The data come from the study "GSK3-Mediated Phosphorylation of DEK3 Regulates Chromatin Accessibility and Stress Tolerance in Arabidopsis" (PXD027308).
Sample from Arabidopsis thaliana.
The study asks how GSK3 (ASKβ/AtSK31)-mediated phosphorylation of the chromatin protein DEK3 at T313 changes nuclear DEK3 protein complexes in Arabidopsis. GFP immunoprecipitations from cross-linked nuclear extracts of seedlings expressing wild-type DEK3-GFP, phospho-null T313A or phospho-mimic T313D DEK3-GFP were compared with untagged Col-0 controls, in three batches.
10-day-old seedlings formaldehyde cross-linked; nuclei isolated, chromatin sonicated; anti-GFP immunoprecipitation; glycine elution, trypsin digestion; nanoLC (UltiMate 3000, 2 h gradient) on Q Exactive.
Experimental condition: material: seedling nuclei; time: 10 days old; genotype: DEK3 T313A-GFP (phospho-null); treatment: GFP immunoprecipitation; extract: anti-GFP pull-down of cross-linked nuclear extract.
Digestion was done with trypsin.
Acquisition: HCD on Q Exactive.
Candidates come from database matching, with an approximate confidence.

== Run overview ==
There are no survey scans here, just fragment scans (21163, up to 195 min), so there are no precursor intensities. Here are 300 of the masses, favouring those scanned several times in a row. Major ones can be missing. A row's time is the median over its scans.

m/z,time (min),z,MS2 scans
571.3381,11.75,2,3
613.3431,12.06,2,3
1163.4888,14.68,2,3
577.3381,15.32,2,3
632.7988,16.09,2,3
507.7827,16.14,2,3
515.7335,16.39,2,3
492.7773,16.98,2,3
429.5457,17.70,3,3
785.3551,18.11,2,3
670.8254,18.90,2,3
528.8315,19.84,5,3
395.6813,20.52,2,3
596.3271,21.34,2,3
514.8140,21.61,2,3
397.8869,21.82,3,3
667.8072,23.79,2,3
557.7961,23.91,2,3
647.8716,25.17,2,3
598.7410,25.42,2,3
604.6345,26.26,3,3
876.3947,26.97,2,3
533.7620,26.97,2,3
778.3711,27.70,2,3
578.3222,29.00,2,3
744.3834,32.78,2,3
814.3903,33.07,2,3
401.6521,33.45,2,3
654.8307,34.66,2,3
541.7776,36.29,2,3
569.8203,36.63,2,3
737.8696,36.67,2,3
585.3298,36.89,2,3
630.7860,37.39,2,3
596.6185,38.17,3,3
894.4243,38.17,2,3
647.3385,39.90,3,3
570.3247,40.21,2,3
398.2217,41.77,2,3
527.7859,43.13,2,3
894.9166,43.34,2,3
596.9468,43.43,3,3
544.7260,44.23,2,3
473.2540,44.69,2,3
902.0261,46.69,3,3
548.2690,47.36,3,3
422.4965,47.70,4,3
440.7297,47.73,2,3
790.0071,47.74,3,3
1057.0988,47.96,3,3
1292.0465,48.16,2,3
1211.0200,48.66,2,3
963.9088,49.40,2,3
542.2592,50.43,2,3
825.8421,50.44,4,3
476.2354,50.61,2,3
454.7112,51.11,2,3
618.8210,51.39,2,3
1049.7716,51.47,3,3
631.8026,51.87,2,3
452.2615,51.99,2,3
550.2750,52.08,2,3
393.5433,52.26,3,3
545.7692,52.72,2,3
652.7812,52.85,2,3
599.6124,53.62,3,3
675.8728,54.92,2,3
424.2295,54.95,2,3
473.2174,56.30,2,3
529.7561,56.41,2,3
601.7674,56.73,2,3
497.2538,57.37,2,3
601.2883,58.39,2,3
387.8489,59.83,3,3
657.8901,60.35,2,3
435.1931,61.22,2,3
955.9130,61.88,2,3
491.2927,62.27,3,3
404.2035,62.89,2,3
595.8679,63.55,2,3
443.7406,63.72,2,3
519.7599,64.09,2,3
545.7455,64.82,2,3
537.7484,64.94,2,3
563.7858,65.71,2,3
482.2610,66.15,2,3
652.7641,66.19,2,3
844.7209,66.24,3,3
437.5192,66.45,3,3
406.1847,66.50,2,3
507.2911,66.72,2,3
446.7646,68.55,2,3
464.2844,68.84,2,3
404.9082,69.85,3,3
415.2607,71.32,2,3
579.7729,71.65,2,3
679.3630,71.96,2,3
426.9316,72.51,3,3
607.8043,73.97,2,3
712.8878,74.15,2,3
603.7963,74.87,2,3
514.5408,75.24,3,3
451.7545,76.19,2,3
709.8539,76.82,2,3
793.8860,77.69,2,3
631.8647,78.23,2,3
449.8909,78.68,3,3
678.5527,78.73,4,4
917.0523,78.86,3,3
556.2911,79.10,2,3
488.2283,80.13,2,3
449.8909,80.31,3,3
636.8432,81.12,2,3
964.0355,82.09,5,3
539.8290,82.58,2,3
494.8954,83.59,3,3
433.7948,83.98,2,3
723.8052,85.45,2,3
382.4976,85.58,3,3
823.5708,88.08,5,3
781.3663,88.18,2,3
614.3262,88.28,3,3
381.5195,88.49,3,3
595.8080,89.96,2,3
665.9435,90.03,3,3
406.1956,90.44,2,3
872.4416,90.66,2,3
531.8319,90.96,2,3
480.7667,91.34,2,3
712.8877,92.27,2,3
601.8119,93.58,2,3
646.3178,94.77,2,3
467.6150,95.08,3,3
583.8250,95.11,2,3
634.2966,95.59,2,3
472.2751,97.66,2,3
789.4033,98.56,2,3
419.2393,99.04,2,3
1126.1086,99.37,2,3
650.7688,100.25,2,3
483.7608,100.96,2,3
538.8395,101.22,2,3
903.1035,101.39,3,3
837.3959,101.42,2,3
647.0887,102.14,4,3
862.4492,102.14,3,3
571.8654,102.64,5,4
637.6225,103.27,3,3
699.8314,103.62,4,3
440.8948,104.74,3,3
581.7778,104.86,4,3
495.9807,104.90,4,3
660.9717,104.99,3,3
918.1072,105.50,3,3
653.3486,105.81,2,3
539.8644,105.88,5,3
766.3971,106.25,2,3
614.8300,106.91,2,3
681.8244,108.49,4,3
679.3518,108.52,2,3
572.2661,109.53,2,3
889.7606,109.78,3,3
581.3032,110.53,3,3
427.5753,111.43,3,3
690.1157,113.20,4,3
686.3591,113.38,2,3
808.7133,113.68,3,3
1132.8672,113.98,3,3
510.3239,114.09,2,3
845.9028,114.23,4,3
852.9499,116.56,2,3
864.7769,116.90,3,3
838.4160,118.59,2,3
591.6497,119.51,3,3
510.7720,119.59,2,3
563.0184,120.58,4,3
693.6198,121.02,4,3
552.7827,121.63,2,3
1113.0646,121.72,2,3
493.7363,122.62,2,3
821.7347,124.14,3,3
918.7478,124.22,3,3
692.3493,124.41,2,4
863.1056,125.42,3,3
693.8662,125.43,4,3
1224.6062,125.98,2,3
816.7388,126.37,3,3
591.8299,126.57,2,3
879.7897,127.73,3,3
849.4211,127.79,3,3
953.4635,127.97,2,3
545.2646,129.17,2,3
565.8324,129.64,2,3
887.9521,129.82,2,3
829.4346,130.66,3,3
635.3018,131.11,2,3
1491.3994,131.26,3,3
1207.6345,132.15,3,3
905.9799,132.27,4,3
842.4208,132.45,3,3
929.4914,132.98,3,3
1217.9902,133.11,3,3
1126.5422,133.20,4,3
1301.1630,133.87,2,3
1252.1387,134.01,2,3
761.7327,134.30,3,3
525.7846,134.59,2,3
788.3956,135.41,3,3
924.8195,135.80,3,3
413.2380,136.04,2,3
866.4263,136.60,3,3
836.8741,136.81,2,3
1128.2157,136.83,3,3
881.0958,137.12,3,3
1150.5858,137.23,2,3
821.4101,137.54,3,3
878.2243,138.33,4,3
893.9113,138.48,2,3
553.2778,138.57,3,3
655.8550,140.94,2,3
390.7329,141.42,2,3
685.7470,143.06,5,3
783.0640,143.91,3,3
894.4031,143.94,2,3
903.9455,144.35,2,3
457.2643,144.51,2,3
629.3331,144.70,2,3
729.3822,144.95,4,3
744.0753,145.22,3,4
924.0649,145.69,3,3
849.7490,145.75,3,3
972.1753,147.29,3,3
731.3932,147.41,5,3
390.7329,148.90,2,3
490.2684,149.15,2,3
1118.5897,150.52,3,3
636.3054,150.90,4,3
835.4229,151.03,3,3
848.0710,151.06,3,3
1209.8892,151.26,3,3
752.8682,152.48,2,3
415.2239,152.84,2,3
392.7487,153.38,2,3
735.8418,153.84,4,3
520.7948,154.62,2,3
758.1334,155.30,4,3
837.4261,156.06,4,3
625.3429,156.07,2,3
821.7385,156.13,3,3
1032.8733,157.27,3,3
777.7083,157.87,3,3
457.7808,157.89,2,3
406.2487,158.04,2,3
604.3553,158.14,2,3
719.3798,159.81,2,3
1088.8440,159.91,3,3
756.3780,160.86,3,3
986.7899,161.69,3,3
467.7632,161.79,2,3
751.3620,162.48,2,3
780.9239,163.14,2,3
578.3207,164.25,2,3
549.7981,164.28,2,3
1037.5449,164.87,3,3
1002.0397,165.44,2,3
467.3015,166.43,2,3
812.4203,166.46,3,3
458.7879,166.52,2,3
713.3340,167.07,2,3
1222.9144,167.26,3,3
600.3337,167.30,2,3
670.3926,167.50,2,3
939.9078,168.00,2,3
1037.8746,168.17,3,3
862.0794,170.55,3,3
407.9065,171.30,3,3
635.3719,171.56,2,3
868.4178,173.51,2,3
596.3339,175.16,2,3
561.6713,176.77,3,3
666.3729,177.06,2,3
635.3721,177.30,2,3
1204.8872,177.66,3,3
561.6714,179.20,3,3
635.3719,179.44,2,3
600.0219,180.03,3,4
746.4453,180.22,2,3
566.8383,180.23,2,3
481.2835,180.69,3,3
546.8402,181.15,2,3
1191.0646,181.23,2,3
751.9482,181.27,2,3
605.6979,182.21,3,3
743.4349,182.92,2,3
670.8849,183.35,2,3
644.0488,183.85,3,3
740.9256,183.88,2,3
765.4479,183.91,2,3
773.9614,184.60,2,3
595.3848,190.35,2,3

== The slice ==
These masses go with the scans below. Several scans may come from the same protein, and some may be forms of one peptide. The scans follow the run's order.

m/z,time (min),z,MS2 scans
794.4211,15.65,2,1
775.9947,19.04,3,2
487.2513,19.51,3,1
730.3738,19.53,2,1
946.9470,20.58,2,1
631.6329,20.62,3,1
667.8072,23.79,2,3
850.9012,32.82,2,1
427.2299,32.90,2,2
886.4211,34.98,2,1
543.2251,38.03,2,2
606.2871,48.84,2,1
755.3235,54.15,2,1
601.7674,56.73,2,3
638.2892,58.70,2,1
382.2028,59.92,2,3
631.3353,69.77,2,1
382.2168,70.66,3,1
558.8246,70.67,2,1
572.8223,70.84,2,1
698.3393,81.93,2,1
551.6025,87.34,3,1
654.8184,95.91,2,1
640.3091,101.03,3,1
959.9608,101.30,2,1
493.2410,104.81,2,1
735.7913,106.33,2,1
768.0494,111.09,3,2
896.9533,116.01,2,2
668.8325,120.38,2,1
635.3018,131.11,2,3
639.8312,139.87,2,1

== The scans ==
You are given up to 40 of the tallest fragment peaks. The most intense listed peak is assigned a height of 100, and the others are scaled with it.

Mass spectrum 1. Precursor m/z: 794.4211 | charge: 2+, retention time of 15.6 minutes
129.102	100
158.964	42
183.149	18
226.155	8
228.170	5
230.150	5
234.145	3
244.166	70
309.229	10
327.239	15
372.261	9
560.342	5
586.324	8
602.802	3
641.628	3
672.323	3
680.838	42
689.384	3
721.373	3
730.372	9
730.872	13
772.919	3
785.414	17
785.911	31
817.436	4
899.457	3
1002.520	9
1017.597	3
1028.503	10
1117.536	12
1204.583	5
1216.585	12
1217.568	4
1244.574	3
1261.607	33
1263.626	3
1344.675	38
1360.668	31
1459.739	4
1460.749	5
Likeliest peptide: KVVGSDNAQESTKPK
Posterior probability: 0.99
Assigned peaks: y1-H2O (129.10) | y2-H2O (226.16) | b2 (228.17) | int TK (230.15) | y2 (244.17) | b3-H2O (309.23) | b3 (327.24) | y3 (372.26) | y5 (560.34) | b6 (586.32) | y11++ (602.80) | y13-NH3++ (672.32) | y13++ (680.84) | y6 (689.38) | b14++ (721.37) | y14++ (730.37) | y14++ iso1 (730.87) | parent-H2O++ (785.41) | parent-NH3++ (785.91) | y7 (817.44) | b9 (899.46) | y9 (1002.52) | b10 (1028.50) | y10 (1117.54) | y11 (1204.58) | b12 (1216.59) | y12-NH3 (1244.57) | y12 (1261.61) | b13 (1344.68) | y13 (1360.67) | y14 (1459.74) | y14 iso1 (1460.75)

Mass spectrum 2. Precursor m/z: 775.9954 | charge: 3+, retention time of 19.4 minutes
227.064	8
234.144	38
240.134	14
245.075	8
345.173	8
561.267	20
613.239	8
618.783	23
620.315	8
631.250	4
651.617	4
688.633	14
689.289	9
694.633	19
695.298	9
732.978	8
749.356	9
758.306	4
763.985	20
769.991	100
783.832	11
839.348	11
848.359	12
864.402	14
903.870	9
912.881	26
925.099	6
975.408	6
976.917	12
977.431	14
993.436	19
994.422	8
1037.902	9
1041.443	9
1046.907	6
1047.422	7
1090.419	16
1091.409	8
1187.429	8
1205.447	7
Likeliest peptide: unassigned

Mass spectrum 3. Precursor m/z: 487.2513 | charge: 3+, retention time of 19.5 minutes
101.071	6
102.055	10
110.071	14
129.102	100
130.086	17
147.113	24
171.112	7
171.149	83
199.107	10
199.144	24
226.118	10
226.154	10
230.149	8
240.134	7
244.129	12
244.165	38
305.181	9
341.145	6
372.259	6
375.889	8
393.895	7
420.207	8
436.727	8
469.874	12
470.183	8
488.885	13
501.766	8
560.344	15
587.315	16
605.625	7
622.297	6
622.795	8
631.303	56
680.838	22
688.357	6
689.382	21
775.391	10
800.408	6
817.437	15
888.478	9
Compared with scan 1, the neutral mass is about 128.10 Da lighter. Recurring here: that scan's y2, y3, y5, y6, y7 and y13++. Moved by the same mass: that scan's b3 to 199.14 (b2 here).
Likeliest peptide: VVGSDNAQESTKPK
Posterior probability: 0.99
Assigned peaks: immonium Q (101.07) | immonium E (102.06) | y1-H2O (129.10) | y1-NH3 (130.09) | y1 (147.11) | a2 (171.15) | b2 (199.14) | int VGS-H2O (226.12) | y2-H2O (226.15) | int TK (230.15) | int VGS (244.13) | y2 (244.17) | y3 (372.26) | y9++ (501.77) | y5 (560.34) | y12-H2O++ (622.30) | y12-NH3++ (622.80) | y12++ (631.30) | y13++ (680.84) | y6 (689.38) | y7-NH3 (800.41) | y7 (817.44) | y8 (888.48)

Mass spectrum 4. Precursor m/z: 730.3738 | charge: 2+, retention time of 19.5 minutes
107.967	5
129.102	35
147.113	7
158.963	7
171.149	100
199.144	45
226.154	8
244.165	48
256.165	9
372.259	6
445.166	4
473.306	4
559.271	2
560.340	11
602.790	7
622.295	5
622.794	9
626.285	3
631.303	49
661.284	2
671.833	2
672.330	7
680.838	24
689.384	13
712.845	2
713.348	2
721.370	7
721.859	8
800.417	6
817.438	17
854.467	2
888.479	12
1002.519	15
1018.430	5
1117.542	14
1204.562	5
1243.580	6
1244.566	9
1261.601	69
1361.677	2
The same neutral mass as scan 3, in a different charge state and at about the same time. The peaks in common include scan 3's y2, y3, y5, y6, y7, y8, y12++ and y13++.
Likeliest peptide: VVGSDNAQESTKPK
Posterior probability: 0.99
Assigned peaks: y1-H2O (129.10) | y1 (147.11) | a2 (171.15) | b2 (199.14) | y2-H2O (226.15) | y2 (244.17) | b3 (256.17) | y3 (372.26) | y4 (473.31) | y10++ (559.27) | y5 (560.34) | y11++ (602.79) | y12-H2O++ (622.30) | y12-NH3++ (622.79) | y12++ (631.30) | y13-H2O++ (671.83) | y13-NH3++ (672.33) | y13++ (680.84) | y6 (689.38) | parent-H2O++ (721.37) | parent-NH3++ (721.86) | y7-NH3 (800.42) | y7 (817.44) | y8 (888.48) | y9 (1002.52) | y10 (1117.54) | y12-H2O (1243.58) | y12-NH3 (1244.57) | y12 (1261.60)

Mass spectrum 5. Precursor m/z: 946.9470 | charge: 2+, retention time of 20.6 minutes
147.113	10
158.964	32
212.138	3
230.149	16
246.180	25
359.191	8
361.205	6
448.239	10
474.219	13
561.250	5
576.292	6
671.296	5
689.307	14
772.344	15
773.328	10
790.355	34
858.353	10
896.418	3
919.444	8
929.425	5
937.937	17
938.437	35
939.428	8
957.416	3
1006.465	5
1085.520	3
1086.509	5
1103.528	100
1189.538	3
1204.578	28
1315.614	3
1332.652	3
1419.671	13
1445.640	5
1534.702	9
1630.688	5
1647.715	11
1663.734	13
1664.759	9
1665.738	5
Likeliest peptide: TKEDSQTPSSQQQSDVK
Posterior probability: 0.99
Assigned peaks: y1 (147.11) | b2-H2O (212.14) | b2 (230.15) | y2 (246.18) | b3 (359.19) | y3 (361.21) | y4 (448.24) | b4 (474.22) | b5 (561.25) | y5 (576.29) | b6-H2O (671.30) | b6 (689.31) | b7-H2O (772.34) | b7-NH3 (773.33) | b7 (790.36) | y16++ (896.42) | y8 (919.44) | parent-H2O++ (937.94) | parent-NH3++ (938.44) | b9-NH3 (957.42) | y9 (1006.47) | y10-H2O (1085.52) | y10-NH3 (1086.51) | y10 (1103.53) | b11 (1189.54) | y11 (1204.58) | y12-NH3 (1315.61) | y13 (1419.67) | b13 (1445.64) | y14 (1534.70) | b15-NH3 (1630.69) | b15 (1647.72) | y15 (1663.73)

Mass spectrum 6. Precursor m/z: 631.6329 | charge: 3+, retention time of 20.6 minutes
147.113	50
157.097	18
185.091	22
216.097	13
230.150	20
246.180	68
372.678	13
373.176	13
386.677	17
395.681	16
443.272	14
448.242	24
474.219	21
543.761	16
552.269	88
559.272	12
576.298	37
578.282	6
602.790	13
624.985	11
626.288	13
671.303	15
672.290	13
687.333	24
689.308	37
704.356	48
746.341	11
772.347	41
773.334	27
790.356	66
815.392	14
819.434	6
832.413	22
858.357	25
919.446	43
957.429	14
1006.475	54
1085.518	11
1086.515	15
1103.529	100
Same neutral mass as scan 5, in a different charge state and at about the same time. Shared peaks include that scan's b7, y1, y2, y4, y5, y8, y9 and y10.
Likeliest peptide: TKEDSQTPSSQQQSDVK
Posterior probability: 0.99
Assigned peaks: y1 (147.11) | int PS-CO (157.10) | int PS (185.09) | int SQ (216.10) | b2 (230.15) | y2 (246.18) | b7-H2O++ (386.68) | b7++ (395.68) | y4 (448.24) | b4 (474.22) | y10-NH3++ (543.76) | y10++ (552.27) | y5-NH3 (559.27) | y5 (576.30) | y11++ (602.79) | b6-H2O (671.30) | y6-NH3 (687.33) | b6 (689.31) | y6 (704.36) | b7-H2O (772.35) | b7-NH3 (773.33) | b7 (790.36) | y7-NH3 (815.39) | y7 (832.41) | y8 (919.45) | y9 (1006.48) | y10-H2O (1085.52) | y10 (1103.53)

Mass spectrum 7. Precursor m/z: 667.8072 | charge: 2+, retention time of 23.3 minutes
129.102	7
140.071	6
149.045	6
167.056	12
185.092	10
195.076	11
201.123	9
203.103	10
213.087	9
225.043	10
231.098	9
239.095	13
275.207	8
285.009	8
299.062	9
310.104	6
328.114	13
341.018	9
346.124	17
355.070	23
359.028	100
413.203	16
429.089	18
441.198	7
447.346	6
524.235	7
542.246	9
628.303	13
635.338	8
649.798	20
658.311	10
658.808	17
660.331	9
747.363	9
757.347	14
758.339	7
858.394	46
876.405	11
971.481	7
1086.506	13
Likeliest peptide: Q(deam)TVEESPNSNTK
Posterior probability: 0.90
Assigned peaks: y1-H2O (129.10) | a2 (203.10) | b2-H2O (213.09) | b2 (231.10) | int EES-H2O (328.11) | int EES (346.12) | b4-H2O (441.20) | parent-H2O++ (658.81) | y6 (660.33) | y7 (747.36) | y8-H2O (858.39) | y8 (876.41) | y10-H2O (1086.51)

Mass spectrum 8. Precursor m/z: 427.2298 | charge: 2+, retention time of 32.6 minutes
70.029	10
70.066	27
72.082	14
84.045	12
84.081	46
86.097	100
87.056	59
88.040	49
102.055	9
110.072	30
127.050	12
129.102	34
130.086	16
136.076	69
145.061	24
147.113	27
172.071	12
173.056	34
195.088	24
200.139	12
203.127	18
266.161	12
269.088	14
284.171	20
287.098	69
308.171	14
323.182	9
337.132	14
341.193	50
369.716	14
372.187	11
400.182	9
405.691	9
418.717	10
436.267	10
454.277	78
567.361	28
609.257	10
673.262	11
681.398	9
Likeliest peptide: not identified

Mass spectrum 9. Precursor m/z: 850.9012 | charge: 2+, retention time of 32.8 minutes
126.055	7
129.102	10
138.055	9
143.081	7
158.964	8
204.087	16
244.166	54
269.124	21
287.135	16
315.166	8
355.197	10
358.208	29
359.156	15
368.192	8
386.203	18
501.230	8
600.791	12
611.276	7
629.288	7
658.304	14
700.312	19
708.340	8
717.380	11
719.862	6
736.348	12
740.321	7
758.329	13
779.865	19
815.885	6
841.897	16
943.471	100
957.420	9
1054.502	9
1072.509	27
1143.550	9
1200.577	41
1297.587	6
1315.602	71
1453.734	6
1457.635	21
Likeliest peptide: AASGVDGAEPESKEEPK
Posterior probability: 0.99
Assigned peaks: y1-H2O (129.10) | b2 (143.08) | y2 (244.17) | b4-H2O (269.12) | b4 (287.14) | int ASGV (315.17) | y3-H2O (355.20) | a5 (358.21) | int SGVD (359.16) | b5-H2O (368.19) | b5 (386.20) | b6 (501.23) | y11++ (600.79) | b8-H2O (611.28) | b8 (629.29) | y12++ (658.30) | int PESKEE (700.31) | y6 (717.38) | y14++ (736.35) | b9-H2O (740.32) | b9 (758.33) | y15++ (779.87) | parent-H2O++ (841.90) | y8 (943.47) | y9-H2O (1054.50) | y9 (1072.51) | y10 (1143.55) | y11 (1200.58) | y12-H2O (1297.59) | y12 (1315.60) | b15 (1457.64)

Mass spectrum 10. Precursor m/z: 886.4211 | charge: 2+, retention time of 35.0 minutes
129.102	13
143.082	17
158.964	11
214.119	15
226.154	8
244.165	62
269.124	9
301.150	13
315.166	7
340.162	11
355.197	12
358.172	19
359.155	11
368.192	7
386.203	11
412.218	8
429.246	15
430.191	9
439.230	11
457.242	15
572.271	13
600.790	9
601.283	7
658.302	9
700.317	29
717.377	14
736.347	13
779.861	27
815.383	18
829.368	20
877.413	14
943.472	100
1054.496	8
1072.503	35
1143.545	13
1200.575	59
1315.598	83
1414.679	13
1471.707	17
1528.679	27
Relative to scan 9, this peptide measures about 71.04 Da heavier. The peaks in common include scan 9's y9, y10, y11, y11++, y12, y12++, y14++ and y15++. Moved by the same mass: that scan's b4 to 358.17 (b5 here), b5 to 457.24 (b6 here), b6 to 572.27 (b7 here), b8 to 700.32 (b9 here), b9 to 829.37 (b10 here).
Likeliest peptide: AAASGVDGAEPESKEEPK
Posterior probability: 0.99
Assigned peaks: y1-H2O (129.10) | b2 (143.08) | b3 (214.12) | y2-H2O (226.15) | y2 (244.17) | b4 (301.15) | int ASGV (315.17) | b5-H2O (340.16) | y3-H2O (355.20) | b5 (358.17) | int SGVD (359.16) | a6 (429.25) | b6-H2O (439.23) | b6 (457.24) | b7 (572.27) | y11++ (600.79) | y12++ (658.30) | b9 (700.32) | y6 (717.38) | y14++ (736.35) | y15++ (779.86) | y16++ (815.38) | b10 (829.37) | parent-H2O++ (877.41) | y8 (943.47) | y9-H2O (1054.50) | y9 (1072.50) | y10 (1143.55) | y11 (1200.58) | y12 (1315.60) | y13 (1414.68) | y14 (1471.71) | b16 (1528.68)

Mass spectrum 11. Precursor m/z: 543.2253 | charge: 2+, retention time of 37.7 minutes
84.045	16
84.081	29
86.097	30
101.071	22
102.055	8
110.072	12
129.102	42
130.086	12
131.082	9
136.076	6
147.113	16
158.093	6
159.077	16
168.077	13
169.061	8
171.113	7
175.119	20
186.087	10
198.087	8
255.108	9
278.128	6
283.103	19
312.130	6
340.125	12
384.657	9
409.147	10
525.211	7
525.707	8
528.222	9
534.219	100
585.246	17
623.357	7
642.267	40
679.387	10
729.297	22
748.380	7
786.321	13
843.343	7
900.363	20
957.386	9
Likeliest peptide: QGGGGSGGSYCR
Posterior probability: 0.90
Assigned peaks: immonium Q-NH3 (84.05) | a1 (101.07) | immonium Y (136.08) | a2 (158.09) | b2-H2O (168.08) | b2-NH3 (169.06) | y1 (175.12) | b2 (186.09) | y2 (278.13) | b4-NH3 (283.10) | b5-NH3 (340.13) | y8-H2O++ (384.66) | y4 (528.22) | parent-H2O++ (534.22) | y5 (585.25) | y6 (642.27) | y7 (729.30) | y8 (786.32) | y9 (843.34) | y10 (900.36) | y11 (957.39)

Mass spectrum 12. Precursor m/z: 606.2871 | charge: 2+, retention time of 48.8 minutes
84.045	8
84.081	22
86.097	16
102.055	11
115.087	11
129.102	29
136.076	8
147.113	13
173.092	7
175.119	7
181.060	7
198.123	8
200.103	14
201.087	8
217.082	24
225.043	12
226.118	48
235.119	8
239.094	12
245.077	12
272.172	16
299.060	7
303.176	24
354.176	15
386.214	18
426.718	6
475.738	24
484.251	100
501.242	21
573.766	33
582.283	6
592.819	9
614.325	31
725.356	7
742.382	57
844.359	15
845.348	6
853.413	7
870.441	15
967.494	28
Likeliest peptide: DEPQQLDNPR
Posterior probability: 0.99
Assigned peaks: immonium E-H2O (84.05) | immonium L/I (86.10) | immonium E (102.06) | y1 (175.12) | int PQ-CO (198.12) | a2 (217.08) | int PQ (226.12) | b2 (245.08) | y2 (272.17) | int PQQ (354.18) | y3 (386.21) | y7-H2O++ (426.72) | y8-NH3++ (475.74) | y8++ (484.25) | y4 (501.24) | y5 (614.33) | y6-NH3 (725.36) | y6 (742.38) | y7-NH3 (853.41) | y7 (870.44) | y8 (967.49)

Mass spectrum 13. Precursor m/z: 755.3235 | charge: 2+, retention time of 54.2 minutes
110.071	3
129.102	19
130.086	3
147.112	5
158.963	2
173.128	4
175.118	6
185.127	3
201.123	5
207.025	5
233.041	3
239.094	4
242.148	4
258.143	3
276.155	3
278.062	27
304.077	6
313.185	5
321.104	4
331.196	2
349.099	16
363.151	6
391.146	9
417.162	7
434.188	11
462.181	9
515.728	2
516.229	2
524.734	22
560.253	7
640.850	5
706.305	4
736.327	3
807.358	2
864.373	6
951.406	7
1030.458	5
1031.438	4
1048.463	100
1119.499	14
Likeliest peptide: C[+45.9877]GALAPSGTSSGANDR
Posterior probability: 0.90
Assigned peaks: y1 (175.12) | int AL (185.13) | b2 (207.03) | int GAL (242.15) | b3 (278.06) | int GALA (313.19) | a4 (363.15) | b4 (391.15) | a5 (434.19) | b5 (462.18) | y11-H2O++ (515.73) | y11-H2O++ iso1 (516.23) | y11++ (524.73) | y12++ (560.25) | y7 (706.31) | y8 (807.36) | y9 (864.37) | y10 (951.41) | y11-H2O (1030.46) | y11-NH3 (1031.44) | y11 (1048.46) | y12 (1119.50)

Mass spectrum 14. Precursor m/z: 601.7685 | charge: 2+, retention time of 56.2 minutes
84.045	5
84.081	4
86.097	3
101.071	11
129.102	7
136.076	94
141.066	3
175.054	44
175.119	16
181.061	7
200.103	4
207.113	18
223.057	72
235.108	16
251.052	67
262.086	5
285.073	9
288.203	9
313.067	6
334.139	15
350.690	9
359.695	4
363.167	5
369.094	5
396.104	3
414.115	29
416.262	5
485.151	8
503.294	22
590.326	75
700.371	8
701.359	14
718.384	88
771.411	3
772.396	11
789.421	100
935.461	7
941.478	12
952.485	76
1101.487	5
Likeliest peptide: TC[+45.9877]YAQSSQIR
Posterior probability: 0.90
Assigned peaks: immonium Q-NH3 (84.05) | immonium L/I (86.10) | immonium Q (101.07) | immonium Y (136.08) | y1 (175.12) | int AQ (200.10) | int YA-CO (207.11) | a2 (223.06) | int YA (235.11) | b2 (251.05) | int C[+45.9877]Y-CO (285.07) | y2 (288.20) | int C[+45.9877]Y (313.07) | y6-H2O++ (350.69) | y6++ (359.70) | int YAQ (363.17) | b3-H2O (396.10) | b3 (414.12) | y3 (416.26) | b4 (485.15) | y4 (503.29) | y5 (590.33) | y6-H2O (700.37) | y6-NH3 (701.36) | y6 (718.38) | y7-H2O (771.41) | y7-NH3 (772.40) | y7 (789.42) | y8-NH3 (935.46) | y8 (952.49) | y9 (1101.49)

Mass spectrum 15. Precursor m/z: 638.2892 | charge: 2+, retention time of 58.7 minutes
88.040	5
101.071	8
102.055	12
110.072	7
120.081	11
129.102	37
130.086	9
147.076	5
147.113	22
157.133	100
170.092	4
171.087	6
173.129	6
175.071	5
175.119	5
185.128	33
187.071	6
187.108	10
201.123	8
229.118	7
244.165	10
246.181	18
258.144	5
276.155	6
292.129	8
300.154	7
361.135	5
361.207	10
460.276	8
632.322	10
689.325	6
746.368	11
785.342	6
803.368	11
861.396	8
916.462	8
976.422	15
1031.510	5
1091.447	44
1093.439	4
Likeliest peptide: ALDDDNGDVDVK
Posterior probability: 0.99
Assigned peaks: immonium D (88.04) | y1-H2O (129.10) | y1-NH3 (130.09) | y1 (147.11) | a2 (157.13) | b2 (185.13) | int LD-CO (201.12) | int LD (229.12) | y2 (246.18) | b3 (300.15) | y3 (361.21) | y4 (460.28) | y6 (632.32) | y7 (746.37) | y8 (861.40) | y9 (976.42) | y10 (1091.45)

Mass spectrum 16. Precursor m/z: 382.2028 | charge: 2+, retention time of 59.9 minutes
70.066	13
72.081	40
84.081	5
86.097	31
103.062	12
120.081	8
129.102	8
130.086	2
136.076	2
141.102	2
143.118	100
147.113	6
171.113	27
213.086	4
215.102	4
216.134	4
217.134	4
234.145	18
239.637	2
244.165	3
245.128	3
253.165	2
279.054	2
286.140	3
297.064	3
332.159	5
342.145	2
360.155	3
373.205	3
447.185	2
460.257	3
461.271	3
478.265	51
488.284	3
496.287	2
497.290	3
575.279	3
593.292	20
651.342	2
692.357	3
Likeliest peptide: AVDPFSK
Posterior probability: 0.75
Assigned peaks: immonium P (70.07) | immonium V (72.08) | immonium K-NH3 (84.08) | immonium F (120.08) | y1-H2O (129.10) | y1-NH3 (130.09) | a2 (143.12) | y1 (147.11) | b2 (171.11) | int DP (213.09) | int VD (215.10) | y2-H2O (216.13) | int PF-CO (217.13) | y2 (234.15) | y4++ (239.64) | int PF (245.13) | b3 (286.14) | int PFS (332.16) | int DPF (360.16) | int DPFS (447.19) | y4-H2O (460.26) | y4 (478.27) | y5-H2O (575.28) | y5 (593.29) | y6 (692.36)

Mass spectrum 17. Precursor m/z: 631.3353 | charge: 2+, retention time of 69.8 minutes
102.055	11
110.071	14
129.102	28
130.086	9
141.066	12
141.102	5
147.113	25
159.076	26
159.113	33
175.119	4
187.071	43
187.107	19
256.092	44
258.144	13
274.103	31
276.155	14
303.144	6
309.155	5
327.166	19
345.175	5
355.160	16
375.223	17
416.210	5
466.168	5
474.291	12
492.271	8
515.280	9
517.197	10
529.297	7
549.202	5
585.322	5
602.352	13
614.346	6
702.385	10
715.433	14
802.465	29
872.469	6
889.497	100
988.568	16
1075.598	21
Likeliest peptide: GESVSSIQVVEK
Posterior probability: 0.99
Assigned peaks: immonium E (102.06) | y1-H2O (129.10) | y1-NH3 (130.09) | y1 (147.11) | a2 (159.08) | int SV-CO (159.11) | b2 (187.07) | int SV (187.11) | b3-H2O (256.09) | y2-H2O (258.14) | b3 (274.10) | y2 (276.16) | b4-H2O (355.16) | y3 (375.22) | int SSIQ (416.21) | y4 (474.29) | y10-H2O++ (529.30) | y5-NH3 (585.32) | y5 (602.35) | y6 (715.43) | y7 (802.47) | y8-NH3 (872.47) | y8 (889.50) | y9 (988.57) | y10 (1075.60)

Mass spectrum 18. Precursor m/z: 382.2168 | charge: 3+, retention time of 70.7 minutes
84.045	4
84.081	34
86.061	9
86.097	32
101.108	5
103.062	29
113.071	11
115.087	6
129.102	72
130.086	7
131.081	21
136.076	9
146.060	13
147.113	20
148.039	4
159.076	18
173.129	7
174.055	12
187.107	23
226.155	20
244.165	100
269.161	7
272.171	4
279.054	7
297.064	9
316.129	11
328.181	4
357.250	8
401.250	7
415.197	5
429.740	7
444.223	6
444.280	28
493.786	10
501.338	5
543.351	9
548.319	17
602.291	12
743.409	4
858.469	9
Likeliest peptide: GTKPW(diox)VSLPK
Posterior probability: 0.90
Assigned peaks: immonium K-NH3 (84.08) | immonium L/I (86.10) | immonium K (101.11) | y1-H2O (129.10) | y1-NH3 (130.09) | a2 (131.08) | y1 (147.11) | b2 (159.08) | int VS (187.11) | y2-H2O (226.16) | y2 (244.17) | b3-H2O (269.16) | int PW(diox) (316.13) | y3 (357.25) | int PW(diox)V (415.20) | y7++ (429.74) | int KPW(diox) (444.22) | y4 (444.28) | y8++ (493.79) | y5 (543.35) | b5 (602.29) | y6-H2O (743.41) | y7 (858.47)

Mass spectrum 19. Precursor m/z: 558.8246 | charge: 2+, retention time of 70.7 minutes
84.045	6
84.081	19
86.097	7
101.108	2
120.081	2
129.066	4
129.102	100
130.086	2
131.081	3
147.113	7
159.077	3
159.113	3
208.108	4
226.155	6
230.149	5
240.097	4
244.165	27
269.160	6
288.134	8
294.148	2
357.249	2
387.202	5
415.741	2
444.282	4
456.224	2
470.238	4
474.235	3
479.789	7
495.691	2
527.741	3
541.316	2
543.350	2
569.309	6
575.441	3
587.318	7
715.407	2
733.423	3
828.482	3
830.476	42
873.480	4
Relative to scan 18, the neutral mass is about 27.99 Da lighter. The peaks in common include that scan's b2, y1, y2, y3, y4 and y5. Moved by the same mass, divided by the ion's charge: scan 18's y7 to 830.48, y7++ to 415.74, y8++ to 479.79.
Likeliest peptide: GTKPW(kyn)VSLPK
Posterior probability: 0.90
Assigned peaks: immonium K-NH3 (84.08) | immonium L/I (86.10) | immonium K (101.11) | y1-H2O (129.10) | y1-NH3 (130.09) | a2 (131.08) | y1 (147.11) | b2 (159.08) | y2-H2O (226.16) | y2 (244.17) | b3-H2O (269.16) | y3 (357.25) | int PW(kyn)V (387.20) | y7++ (415.74) | y4 (444.28) | int PW(kyn)VS (474.24) | y8++ (479.79) | y5 (543.35) | int PW(kyn)VSL (587.32) | y6-H2O (715.41) | y6 (733.42) | y7 (830.48) | b8 (873.48)

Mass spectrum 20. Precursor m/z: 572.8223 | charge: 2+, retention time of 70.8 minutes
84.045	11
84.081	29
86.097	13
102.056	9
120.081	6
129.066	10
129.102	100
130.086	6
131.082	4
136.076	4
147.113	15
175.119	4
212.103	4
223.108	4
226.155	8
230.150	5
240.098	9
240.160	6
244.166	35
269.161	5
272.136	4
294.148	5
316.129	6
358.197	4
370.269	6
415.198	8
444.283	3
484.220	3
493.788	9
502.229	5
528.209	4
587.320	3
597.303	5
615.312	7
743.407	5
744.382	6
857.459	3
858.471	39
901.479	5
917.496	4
Same neutral mass as scan 18, in a different charge state and at about the same time. Shared peaks include that scan's y1, y2, y4, y7 and y8++.
Likeliest peptide: GTKPW(diox)VSLPK
Posterior probability: 0.85
Assigned peaks: immonium K-NH3 (84.08) | immonium L/I (86.10) | y1-H2O (129.10) | y1-NH3 (130.09) | a2 (131.08) | y1 (147.11) | y2-H2O (226.16) | y2 (244.17) | b3-H2O (269.16) | int PW(diox)V (415.20) | y4 (444.28) | y8++ (493.79) | int PW(diox)VS (502.23) | int PW(diox)VSL (615.31) | y6-H2O (743.41) | y7 (858.47) | b8 (901.48)

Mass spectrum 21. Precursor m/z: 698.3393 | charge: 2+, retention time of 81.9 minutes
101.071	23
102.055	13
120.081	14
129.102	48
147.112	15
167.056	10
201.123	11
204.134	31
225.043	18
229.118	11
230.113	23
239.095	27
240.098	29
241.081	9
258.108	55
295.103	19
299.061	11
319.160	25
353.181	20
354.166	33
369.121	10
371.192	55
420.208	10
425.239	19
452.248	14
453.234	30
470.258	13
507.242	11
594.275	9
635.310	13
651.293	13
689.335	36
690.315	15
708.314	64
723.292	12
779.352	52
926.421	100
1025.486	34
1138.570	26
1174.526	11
Likeliest peptide: QELVFAGGSSTN(deam)GK
Posterior probability: 0.99
Assigned peaks: a1 (101.07) | immonium E (102.06) | immonium F (120.08) | y1-H2O (129.10) | y1 (147.11) | y2 (204.13) | a2 (230.11) | b2-H2O (240.10) | b2-NH3 (241.08) | b2 (258.11) | y3 (319.16) | b3-H2O (353.18) | b3-NH3 (354.17) | b3 (371.19) | y4 (420.21) | b4-H2O (452.25) | b4-NH3 (453.23) | b4 (470.26) | y5 (507.24) | y6 (594.28) | y7 (651.29) | parent-H2O++ (689.34) | y8 (708.31) | y9 (779.35) | y10 (926.42) | y11 (1025.49) | y12 (1138.57) | b12-H2O (1174.53)

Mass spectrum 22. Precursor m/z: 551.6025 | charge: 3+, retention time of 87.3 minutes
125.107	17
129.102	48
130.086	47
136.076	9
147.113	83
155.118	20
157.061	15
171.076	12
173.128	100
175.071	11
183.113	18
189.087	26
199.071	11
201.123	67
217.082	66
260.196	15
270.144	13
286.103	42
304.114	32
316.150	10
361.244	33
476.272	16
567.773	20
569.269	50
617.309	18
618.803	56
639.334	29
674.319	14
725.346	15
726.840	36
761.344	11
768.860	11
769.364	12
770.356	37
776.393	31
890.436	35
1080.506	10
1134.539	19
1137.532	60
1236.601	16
Likeliest peptide: LSSEVGW(kyn)NHYDTIK
Posterior probability: 0.90
Assigned peaks: y1-H2O (129.10) | y1-NH3 (130.09) | immonium Y (136.08) | y1 (147.11) | int SS-H2O (157.06) | a2 (173.13) | int SS (175.07) | b2-H2O (183.11) | int SE-CO (189.09) | int SE-H2O (199.07) | b2 (201.12) | int SE (217.08) | y2 (260.20) | b3-H2O (270.14) | int SSE-H2O (286.10) | int SSE (304.11) | int SEV (316.15) | y3 (361.24) | y4 (476.27) | y9++ (569.27) | y10++ (618.80) | y5 (639.33) | y11-H2O++ (674.32) | y12++ (726.84) | y13-H2O++ (761.34) | y13++ (770.36) | y6 (776.39) | y7 (890.44) | y8 (1080.51) | y9 (1137.53) | y10 (1236.60)

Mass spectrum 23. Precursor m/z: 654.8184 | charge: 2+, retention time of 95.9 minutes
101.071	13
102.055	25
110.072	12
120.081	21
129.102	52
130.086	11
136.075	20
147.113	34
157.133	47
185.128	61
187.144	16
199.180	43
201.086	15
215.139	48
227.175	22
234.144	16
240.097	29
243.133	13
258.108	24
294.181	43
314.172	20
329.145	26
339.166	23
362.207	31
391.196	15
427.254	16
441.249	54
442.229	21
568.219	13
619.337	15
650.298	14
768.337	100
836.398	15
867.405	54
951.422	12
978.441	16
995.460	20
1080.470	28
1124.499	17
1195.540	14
Likeliest peptide: LAEQVLSNC[+45.9877]ASK
Posterior probability: 0.90
Assigned peaks: immonium Q (101.07) | immonium E (102.06) | y1-H2O (129.10) | y1-NH3 (130.09) | y1 (147.11) | a2 (157.13) | b2 (185.13) | int AE (201.09) | y2 (234.14) | int EQ-H2O (240.10) | int EQ (258.11) | b3 (314.17) | int AEQ (329.15) | b4 (442.23) | y5 (568.22) | y7 (768.34) | y8 (867.41) | y9-NH3 (978.44) | y9 (995.46) | y10 (1124.50) | y11 (1195.54)

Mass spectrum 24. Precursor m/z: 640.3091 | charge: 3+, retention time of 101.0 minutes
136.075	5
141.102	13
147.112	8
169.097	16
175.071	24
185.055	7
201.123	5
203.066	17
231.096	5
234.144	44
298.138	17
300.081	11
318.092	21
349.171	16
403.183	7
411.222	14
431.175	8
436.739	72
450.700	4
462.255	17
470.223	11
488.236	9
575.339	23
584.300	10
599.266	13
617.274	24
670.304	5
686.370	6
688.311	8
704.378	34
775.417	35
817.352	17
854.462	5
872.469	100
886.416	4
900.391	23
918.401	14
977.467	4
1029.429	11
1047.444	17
Likeliest peptide: DSDIKEETEPAELLDSK
Posterior probability: 0.99
Assigned peaks: int PA-CO (141.10) | y1 (147.11) | int PA (169.10) | a2 (175.07) | b2-H2O (185.06) | b2 (203.07) | int ET (231.10) | y2 (234.14) | int EPA (298.14) | b3-H2O (300.08) | b3 (318.09) | y3 (349.17) | a4 (403.18) | int PAEL (411.22) | b4 (431.18) | y8++ (436.74) | b8-H2O++ (450.70) | y4 (462.26) | int KEET (488.24) | y5 (575.34) | b11-H2O++ (599.27) | b6-H2O (670.30) | y6-H2O (686.37) | b6 (688.31) | y6 (704.38) | y7 (775.42) | b7 (817.35) | y8-H2O (854.46) | y8 (872.47) | b8-H2O (900.39) | b8 (918.40) | b9-H2O (1029.43) | b9 (1047.44)

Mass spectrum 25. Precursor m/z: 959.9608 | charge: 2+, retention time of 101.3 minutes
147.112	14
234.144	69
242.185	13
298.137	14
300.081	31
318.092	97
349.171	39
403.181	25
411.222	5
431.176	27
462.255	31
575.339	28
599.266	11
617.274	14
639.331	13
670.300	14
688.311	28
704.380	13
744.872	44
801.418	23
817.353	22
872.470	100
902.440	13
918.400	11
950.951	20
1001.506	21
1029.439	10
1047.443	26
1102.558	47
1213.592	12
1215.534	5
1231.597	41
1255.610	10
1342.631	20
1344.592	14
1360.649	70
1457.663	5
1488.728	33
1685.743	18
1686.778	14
The same neutral mass as scan 24, at another charge and at about the same time. Recurring here: scan 24's b9, y1, y2, y3, y4, y5, y6 and y8.
Likeliest peptide: DSDIKEETEPAELLDSK
Posterior probability: 0.99
Assigned peaks: y1 (147.11) | y2 (234.14) | int IK (242.19) | int EPA (298.14) | b3-H2O (300.08) | b3 (318.09) | y3 (349.17) | a4 (403.18) | int PAEL (411.22) | b4 (431.18) | y4 (462.26) | y5 (575.34) | b11-H2O++ (599.27) | int PAELLD (639.33) | b6-H2O (670.30) | b6 (688.31) | y6 (704.38) | y13++ (744.87) | y14++ (801.42) | b7 (817.35) | y8 (872.47) | y16++ (902.44) | b8 (918.40) | parent-H2O++ (950.95) | y9 (1001.51) | b9-H2O (1029.44) | b9 (1047.44) | y10 (1102.56) | y11-H2O (1213.59) | b11 (1215.53) | y11 (1231.60) | y12-H2O (1342.63) | b12 (1344.59) | y12 (1360.65) | b13 (1457.66) | y13 (1488.73)

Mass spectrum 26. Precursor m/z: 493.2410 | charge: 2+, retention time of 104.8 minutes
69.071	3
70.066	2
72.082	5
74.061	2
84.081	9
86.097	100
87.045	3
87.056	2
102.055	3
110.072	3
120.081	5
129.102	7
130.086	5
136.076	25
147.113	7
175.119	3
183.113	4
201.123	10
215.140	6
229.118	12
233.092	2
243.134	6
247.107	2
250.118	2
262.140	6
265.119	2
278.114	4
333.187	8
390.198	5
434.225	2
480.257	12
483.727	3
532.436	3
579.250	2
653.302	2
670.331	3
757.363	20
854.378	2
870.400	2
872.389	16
Likeliest peptide: IDSW(kyn)FGTR
Posterior probability: 0.90
Assigned peaks: immonium T (74.06) | immonium L/I (86.10) | immonium F (120.08) | y1 (175.12) | a2 (201.12) | b2 (229.12) | int SW(kyn)-CO (250.12) | int SW(kyn) (278.11) | y3 (333.19) | y4 (480.26) | y5 (670.33) | y6 (757.36) | y7-H2O (854.38) | y7 (872.39)

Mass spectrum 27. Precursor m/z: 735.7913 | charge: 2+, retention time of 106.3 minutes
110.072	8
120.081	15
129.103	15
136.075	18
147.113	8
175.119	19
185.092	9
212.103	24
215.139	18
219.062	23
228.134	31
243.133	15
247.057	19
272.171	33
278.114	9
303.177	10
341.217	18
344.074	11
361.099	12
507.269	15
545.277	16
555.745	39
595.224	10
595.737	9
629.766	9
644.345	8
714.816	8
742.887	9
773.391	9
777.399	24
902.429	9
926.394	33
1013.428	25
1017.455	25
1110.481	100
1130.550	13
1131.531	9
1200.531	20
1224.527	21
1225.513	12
Likeliest peptide: C[+45.9877]PNPSC[+45.9877]GNVNFAR
Posterior probability: 0.90
Assigned peaks: immonium F (120.08) | y1 (175.12) | int PS (185.09) | int PN (212.10) | a2 (219.06) | b2 (247.06) | b3-NH3 (344.07) | b3 (361.10) | y4 (507.27) | y10++ (555.75) | y7 (777.40) | y8 (926.39) | y9 (1013.43) | y10 (1110.48) | y11 (1224.53)

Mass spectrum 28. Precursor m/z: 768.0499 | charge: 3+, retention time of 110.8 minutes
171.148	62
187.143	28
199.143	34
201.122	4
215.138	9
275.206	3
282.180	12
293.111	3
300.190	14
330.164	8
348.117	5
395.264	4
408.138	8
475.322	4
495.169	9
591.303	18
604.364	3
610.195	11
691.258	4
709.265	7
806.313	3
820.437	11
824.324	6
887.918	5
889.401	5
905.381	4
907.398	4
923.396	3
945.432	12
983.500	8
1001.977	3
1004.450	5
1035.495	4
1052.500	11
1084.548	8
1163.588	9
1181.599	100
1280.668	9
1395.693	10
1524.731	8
Likeliest peptide: VVTIDSYEDVPTYSEESLKK
Posterior probability: 0.99
Assigned peaks: a2 (171.15) | int TI-CO (187.14) | b2 (199.14) | int VT (201.12) | int TI (215.14) | y2 (275.21) | b3-H2O (282.18) | int YE (293.11) | b3 (300.19) | int TID (330.16) | b4-H2O (395.26) | int YED (408.14) | y4 (475.32) | int DSYE (495.17) | y10++ (591.30) | y5 (604.36) | y7 (820.44) | y15++ (887.92) | y16++ (945.43) | y8 (983.50) | y17++ (1001.98) | b9-H2O (1004.45) | y18++ (1052.50) | y9 (1084.55) | y10-H2O (1163.59) | y10 (1181.60) | y11 (1280.67) | y12 (1395.69) | y13 (1524.73)

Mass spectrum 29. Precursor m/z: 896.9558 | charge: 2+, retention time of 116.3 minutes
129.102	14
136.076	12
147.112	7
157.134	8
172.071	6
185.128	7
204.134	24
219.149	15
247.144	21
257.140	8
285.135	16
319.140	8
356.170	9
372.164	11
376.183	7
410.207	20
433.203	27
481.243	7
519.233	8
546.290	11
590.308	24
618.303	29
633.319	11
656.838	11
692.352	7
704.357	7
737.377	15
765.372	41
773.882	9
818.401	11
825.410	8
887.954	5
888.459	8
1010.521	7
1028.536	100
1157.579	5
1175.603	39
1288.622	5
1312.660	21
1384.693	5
Likeliest peptide: FVYAHFPINASIGGDGK
Posterior probability: 0.99
Assigned peaks: y1-H2O (129.10) | immonium Y (136.08) | y1 (147.11) | y2 (204.13) | a2 (219.15) | b2 (247.14) | int HF-CO (257.14) | int HF (285.14) | int AHF (356.17) | int YAH (372.16) | y4 (376.18) | b3 (410.21) | y5 (433.20) | b4 (481.24) | int YAHF (519.23) | y6 (546.29) | a5 (590.31) | b5 (618.30) | y7 (633.32) | y13++ (656.84) | y14++ (692.35) | y8 (704.36) | a6 (737.38) | b6 (765.37) | y15++ (773.88) | y9 (818.40) | parent-H2O++ (887.95) | parent-H2O++ iso1 (888.46) | y11-H2O (1010.52) | y11 (1028.54) | y12 (1175.60) | y13 (1312.66)

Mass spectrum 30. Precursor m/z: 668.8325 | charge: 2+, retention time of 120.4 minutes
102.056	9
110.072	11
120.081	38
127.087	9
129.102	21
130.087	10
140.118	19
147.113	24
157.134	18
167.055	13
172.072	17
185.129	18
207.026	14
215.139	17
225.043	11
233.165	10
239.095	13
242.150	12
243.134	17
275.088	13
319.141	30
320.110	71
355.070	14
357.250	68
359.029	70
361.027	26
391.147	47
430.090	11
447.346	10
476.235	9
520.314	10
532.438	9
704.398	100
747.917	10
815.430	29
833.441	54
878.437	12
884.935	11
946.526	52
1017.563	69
Likeliest peptide: C[+45.9877]GIAIEPSYPIK
Posterior probability: 0.90
Assigned peaks: immonium E (102.06) | y1-H2O (129.10) | y1-NH3 (130.09) | y1 (147.11) | int IA-CO (157.13) | int IA (185.13) | b2 (207.03) | int IE-CO (215.14) | int GIA (242.15) | int IE (243.13) | b3 (320.11) | y3 (357.25) | b4 (391.15) | y4 (520.31) | y6 (704.40) | y7-H2O (815.43) | y7 (833.44) | y8 (946.53) | y9 (1017.56)

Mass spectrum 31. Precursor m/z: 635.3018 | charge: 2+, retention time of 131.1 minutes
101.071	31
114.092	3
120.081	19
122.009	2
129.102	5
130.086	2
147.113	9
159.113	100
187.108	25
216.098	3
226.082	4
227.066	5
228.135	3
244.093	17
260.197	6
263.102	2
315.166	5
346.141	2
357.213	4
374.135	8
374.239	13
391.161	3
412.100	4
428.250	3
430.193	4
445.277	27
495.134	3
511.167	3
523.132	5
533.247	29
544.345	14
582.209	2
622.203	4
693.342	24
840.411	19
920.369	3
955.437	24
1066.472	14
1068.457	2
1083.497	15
Likeliest peptide: SVQDFC[+45.9877]VANLK
Posterior probability: 0.90
Assigned peaks: immonium Q (101.07) | immonium F (120.08) | y1-H2O (129.10) | y1-NH3 (130.09) | y1 (147.11) | a2 (159.11) | b2 (187.11) | int QD-CO (216.10) | int VQ (228.14) | int QD (244.09) | y2 (260.20) | int DF (263.10) | b3 (315.17) | y3-NH3 (357.21) | y3 (374.24) | int QDF (391.16) | int DFC[+45.9877] (412.10) | y4-NH3 (428.25) | b4 (430.19) | y4 (445.28) | int DFC[+45.9877]V (511.17) | y9-H2O++ (533.25) | y5 (544.35) | y6 (693.34) | y7 (840.41) | y8 (955.44) | y9-NH3 (1066.47) | y9 (1083.50)

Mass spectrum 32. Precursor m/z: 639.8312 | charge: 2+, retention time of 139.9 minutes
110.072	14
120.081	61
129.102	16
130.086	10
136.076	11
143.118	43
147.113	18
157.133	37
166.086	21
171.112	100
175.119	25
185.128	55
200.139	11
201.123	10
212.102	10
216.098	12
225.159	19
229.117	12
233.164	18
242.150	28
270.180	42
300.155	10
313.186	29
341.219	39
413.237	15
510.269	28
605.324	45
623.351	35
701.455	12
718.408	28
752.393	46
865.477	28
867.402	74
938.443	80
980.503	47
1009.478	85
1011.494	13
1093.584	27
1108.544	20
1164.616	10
Likeliest peptide: VAVAAC[+45.9877]ISEITR
Posterior probability: 0.90
Assigned peaks: a2 (143.12) | b2 (171.11) | y1 (175.12) | int IS (201.12) | int AVA (242.15) | b3 (270.18) | int AVAA (313.19) | b4 (341.22) | y5 (605.32) | y6 (718.41) | y7 (867.40) | y8 (938.44) | y9 (1009.48) | y10 (1108.54)

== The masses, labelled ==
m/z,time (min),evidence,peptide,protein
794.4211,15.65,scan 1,KVVGSDNAQESTKPK,PDS5C
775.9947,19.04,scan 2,unknown,-
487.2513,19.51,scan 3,VVGSDNAQESTKPK,PDS5C
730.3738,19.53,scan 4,VVGSDNAQESTKPK,PDS5C
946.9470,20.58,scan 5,TKEDSQTPSSQQQSDVK,MSI4
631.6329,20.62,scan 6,TKEDSQTPSSQQQSDVK,MSI4
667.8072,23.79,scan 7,Q(deam)TVEESPNSNTK,PDS5C
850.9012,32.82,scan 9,AASGVDGAEPESKEEPK,PSRP5
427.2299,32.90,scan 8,unknown,-
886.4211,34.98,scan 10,AAASGVDGAEPESKEEPK,PSRP5
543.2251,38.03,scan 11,QGGGGSGGSYCR,GRP3
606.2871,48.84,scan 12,DEPQQLDNPR,PDS5C
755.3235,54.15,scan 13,C[+45.9877]GALAPSGTSSGANDR,TAF15B
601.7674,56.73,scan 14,TC[+45.9877]YAQSSQIR,RPS3AA (or a close relative)
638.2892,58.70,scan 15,ALDDDNGDVDVK,WRC domain-containing protein (A0A654F2C6)
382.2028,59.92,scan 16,AVDPFSK (uncertain),"RPS3AA (or a close relative), if the peptide is right"
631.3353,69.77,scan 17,GESVSSIQVVEK,WRC domain-containing protein (A0A654F2C6)
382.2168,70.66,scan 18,GTKPW(diox)VSLPK,RPS4D (or a close relative)
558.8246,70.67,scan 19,GTKPW(kyn)VSLPK,RPS4D (or a close relative)
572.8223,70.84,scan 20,GTKPW(diox)VSLPK,RPS4D (or a close relative)
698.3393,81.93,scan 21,QELVFAGGSSTN(deam)GK,At1g61730
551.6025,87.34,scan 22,LSSEVGW(kyn)NHYDTIK,RPL13AB (or a close relative)
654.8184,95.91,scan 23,LAEQVLSNC[+45.9877]ASK,PDS5C
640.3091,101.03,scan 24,DSDIKEETEPAELLDSK,PDS5C
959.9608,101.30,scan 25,DSDIKEETEPAELLDSK,PDS5C
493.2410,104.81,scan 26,IDSW(kyn)FGTR,RPL9B
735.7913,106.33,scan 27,C[+45.9877]PNPSC[+45.9877]GNVNFAR,TAF15B
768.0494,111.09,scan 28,VVTIDSYEDVPTYSEESLKK,RD21A
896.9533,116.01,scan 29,FVYAHFPINASIGGDGK,RPL9B
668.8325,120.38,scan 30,C[+45.9877]GIAIEPSYPIK,RD21A
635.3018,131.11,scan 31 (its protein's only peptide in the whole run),SVQDFC[+45.9877]VANLK,GLP1 (rests on one peptide)
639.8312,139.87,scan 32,VAVAAC[+45.9877]ISEITR,PDS5C

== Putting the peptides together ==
- Scans 1, 3, 4, 7, 12, 23, 24, 25 and 32: 7 peptides of Sister chromatid cohesion protein PDS5 homolog C (PDS5C, Q8GUP3). These scans cover residues 77-88, 213-224, 332-341, 377-393, 524-538 and 582-593 of its 873 residues.
- Scans 9 and 10: 2 peptides of Large ribosomal subunit protein cL37 (PSRP5, Q9LER7). These scans cover residues 65-82 of its 148 residues.
- Scans 13 and 27: 2 peptides of Transcription initiation factor TFIID subunit 15b (TAF15B, Q94KD0). These scans cover residues 90-102 and 109-124 of its 422 residues.
- Scans 15 and 17: 2 peptides of WRC domain-containing protein (At2g42040, A0A654F2C6). These scans cover residues 78-89 and 104-115 of its 269 residues.
- Scans 26 and 29: 2 peptides of Large ribosomal subunit protein uL6z/uL6y (RPL9B, P49209). These scans cover residues 60-67 and 97-113 of its 194 residues.
- Scans 28 and 30: 2 peptides of Cysteine proteinase RD21A (RD21A, P43297). These scans cover residues 242-261 and 342-353 of its 462 residues.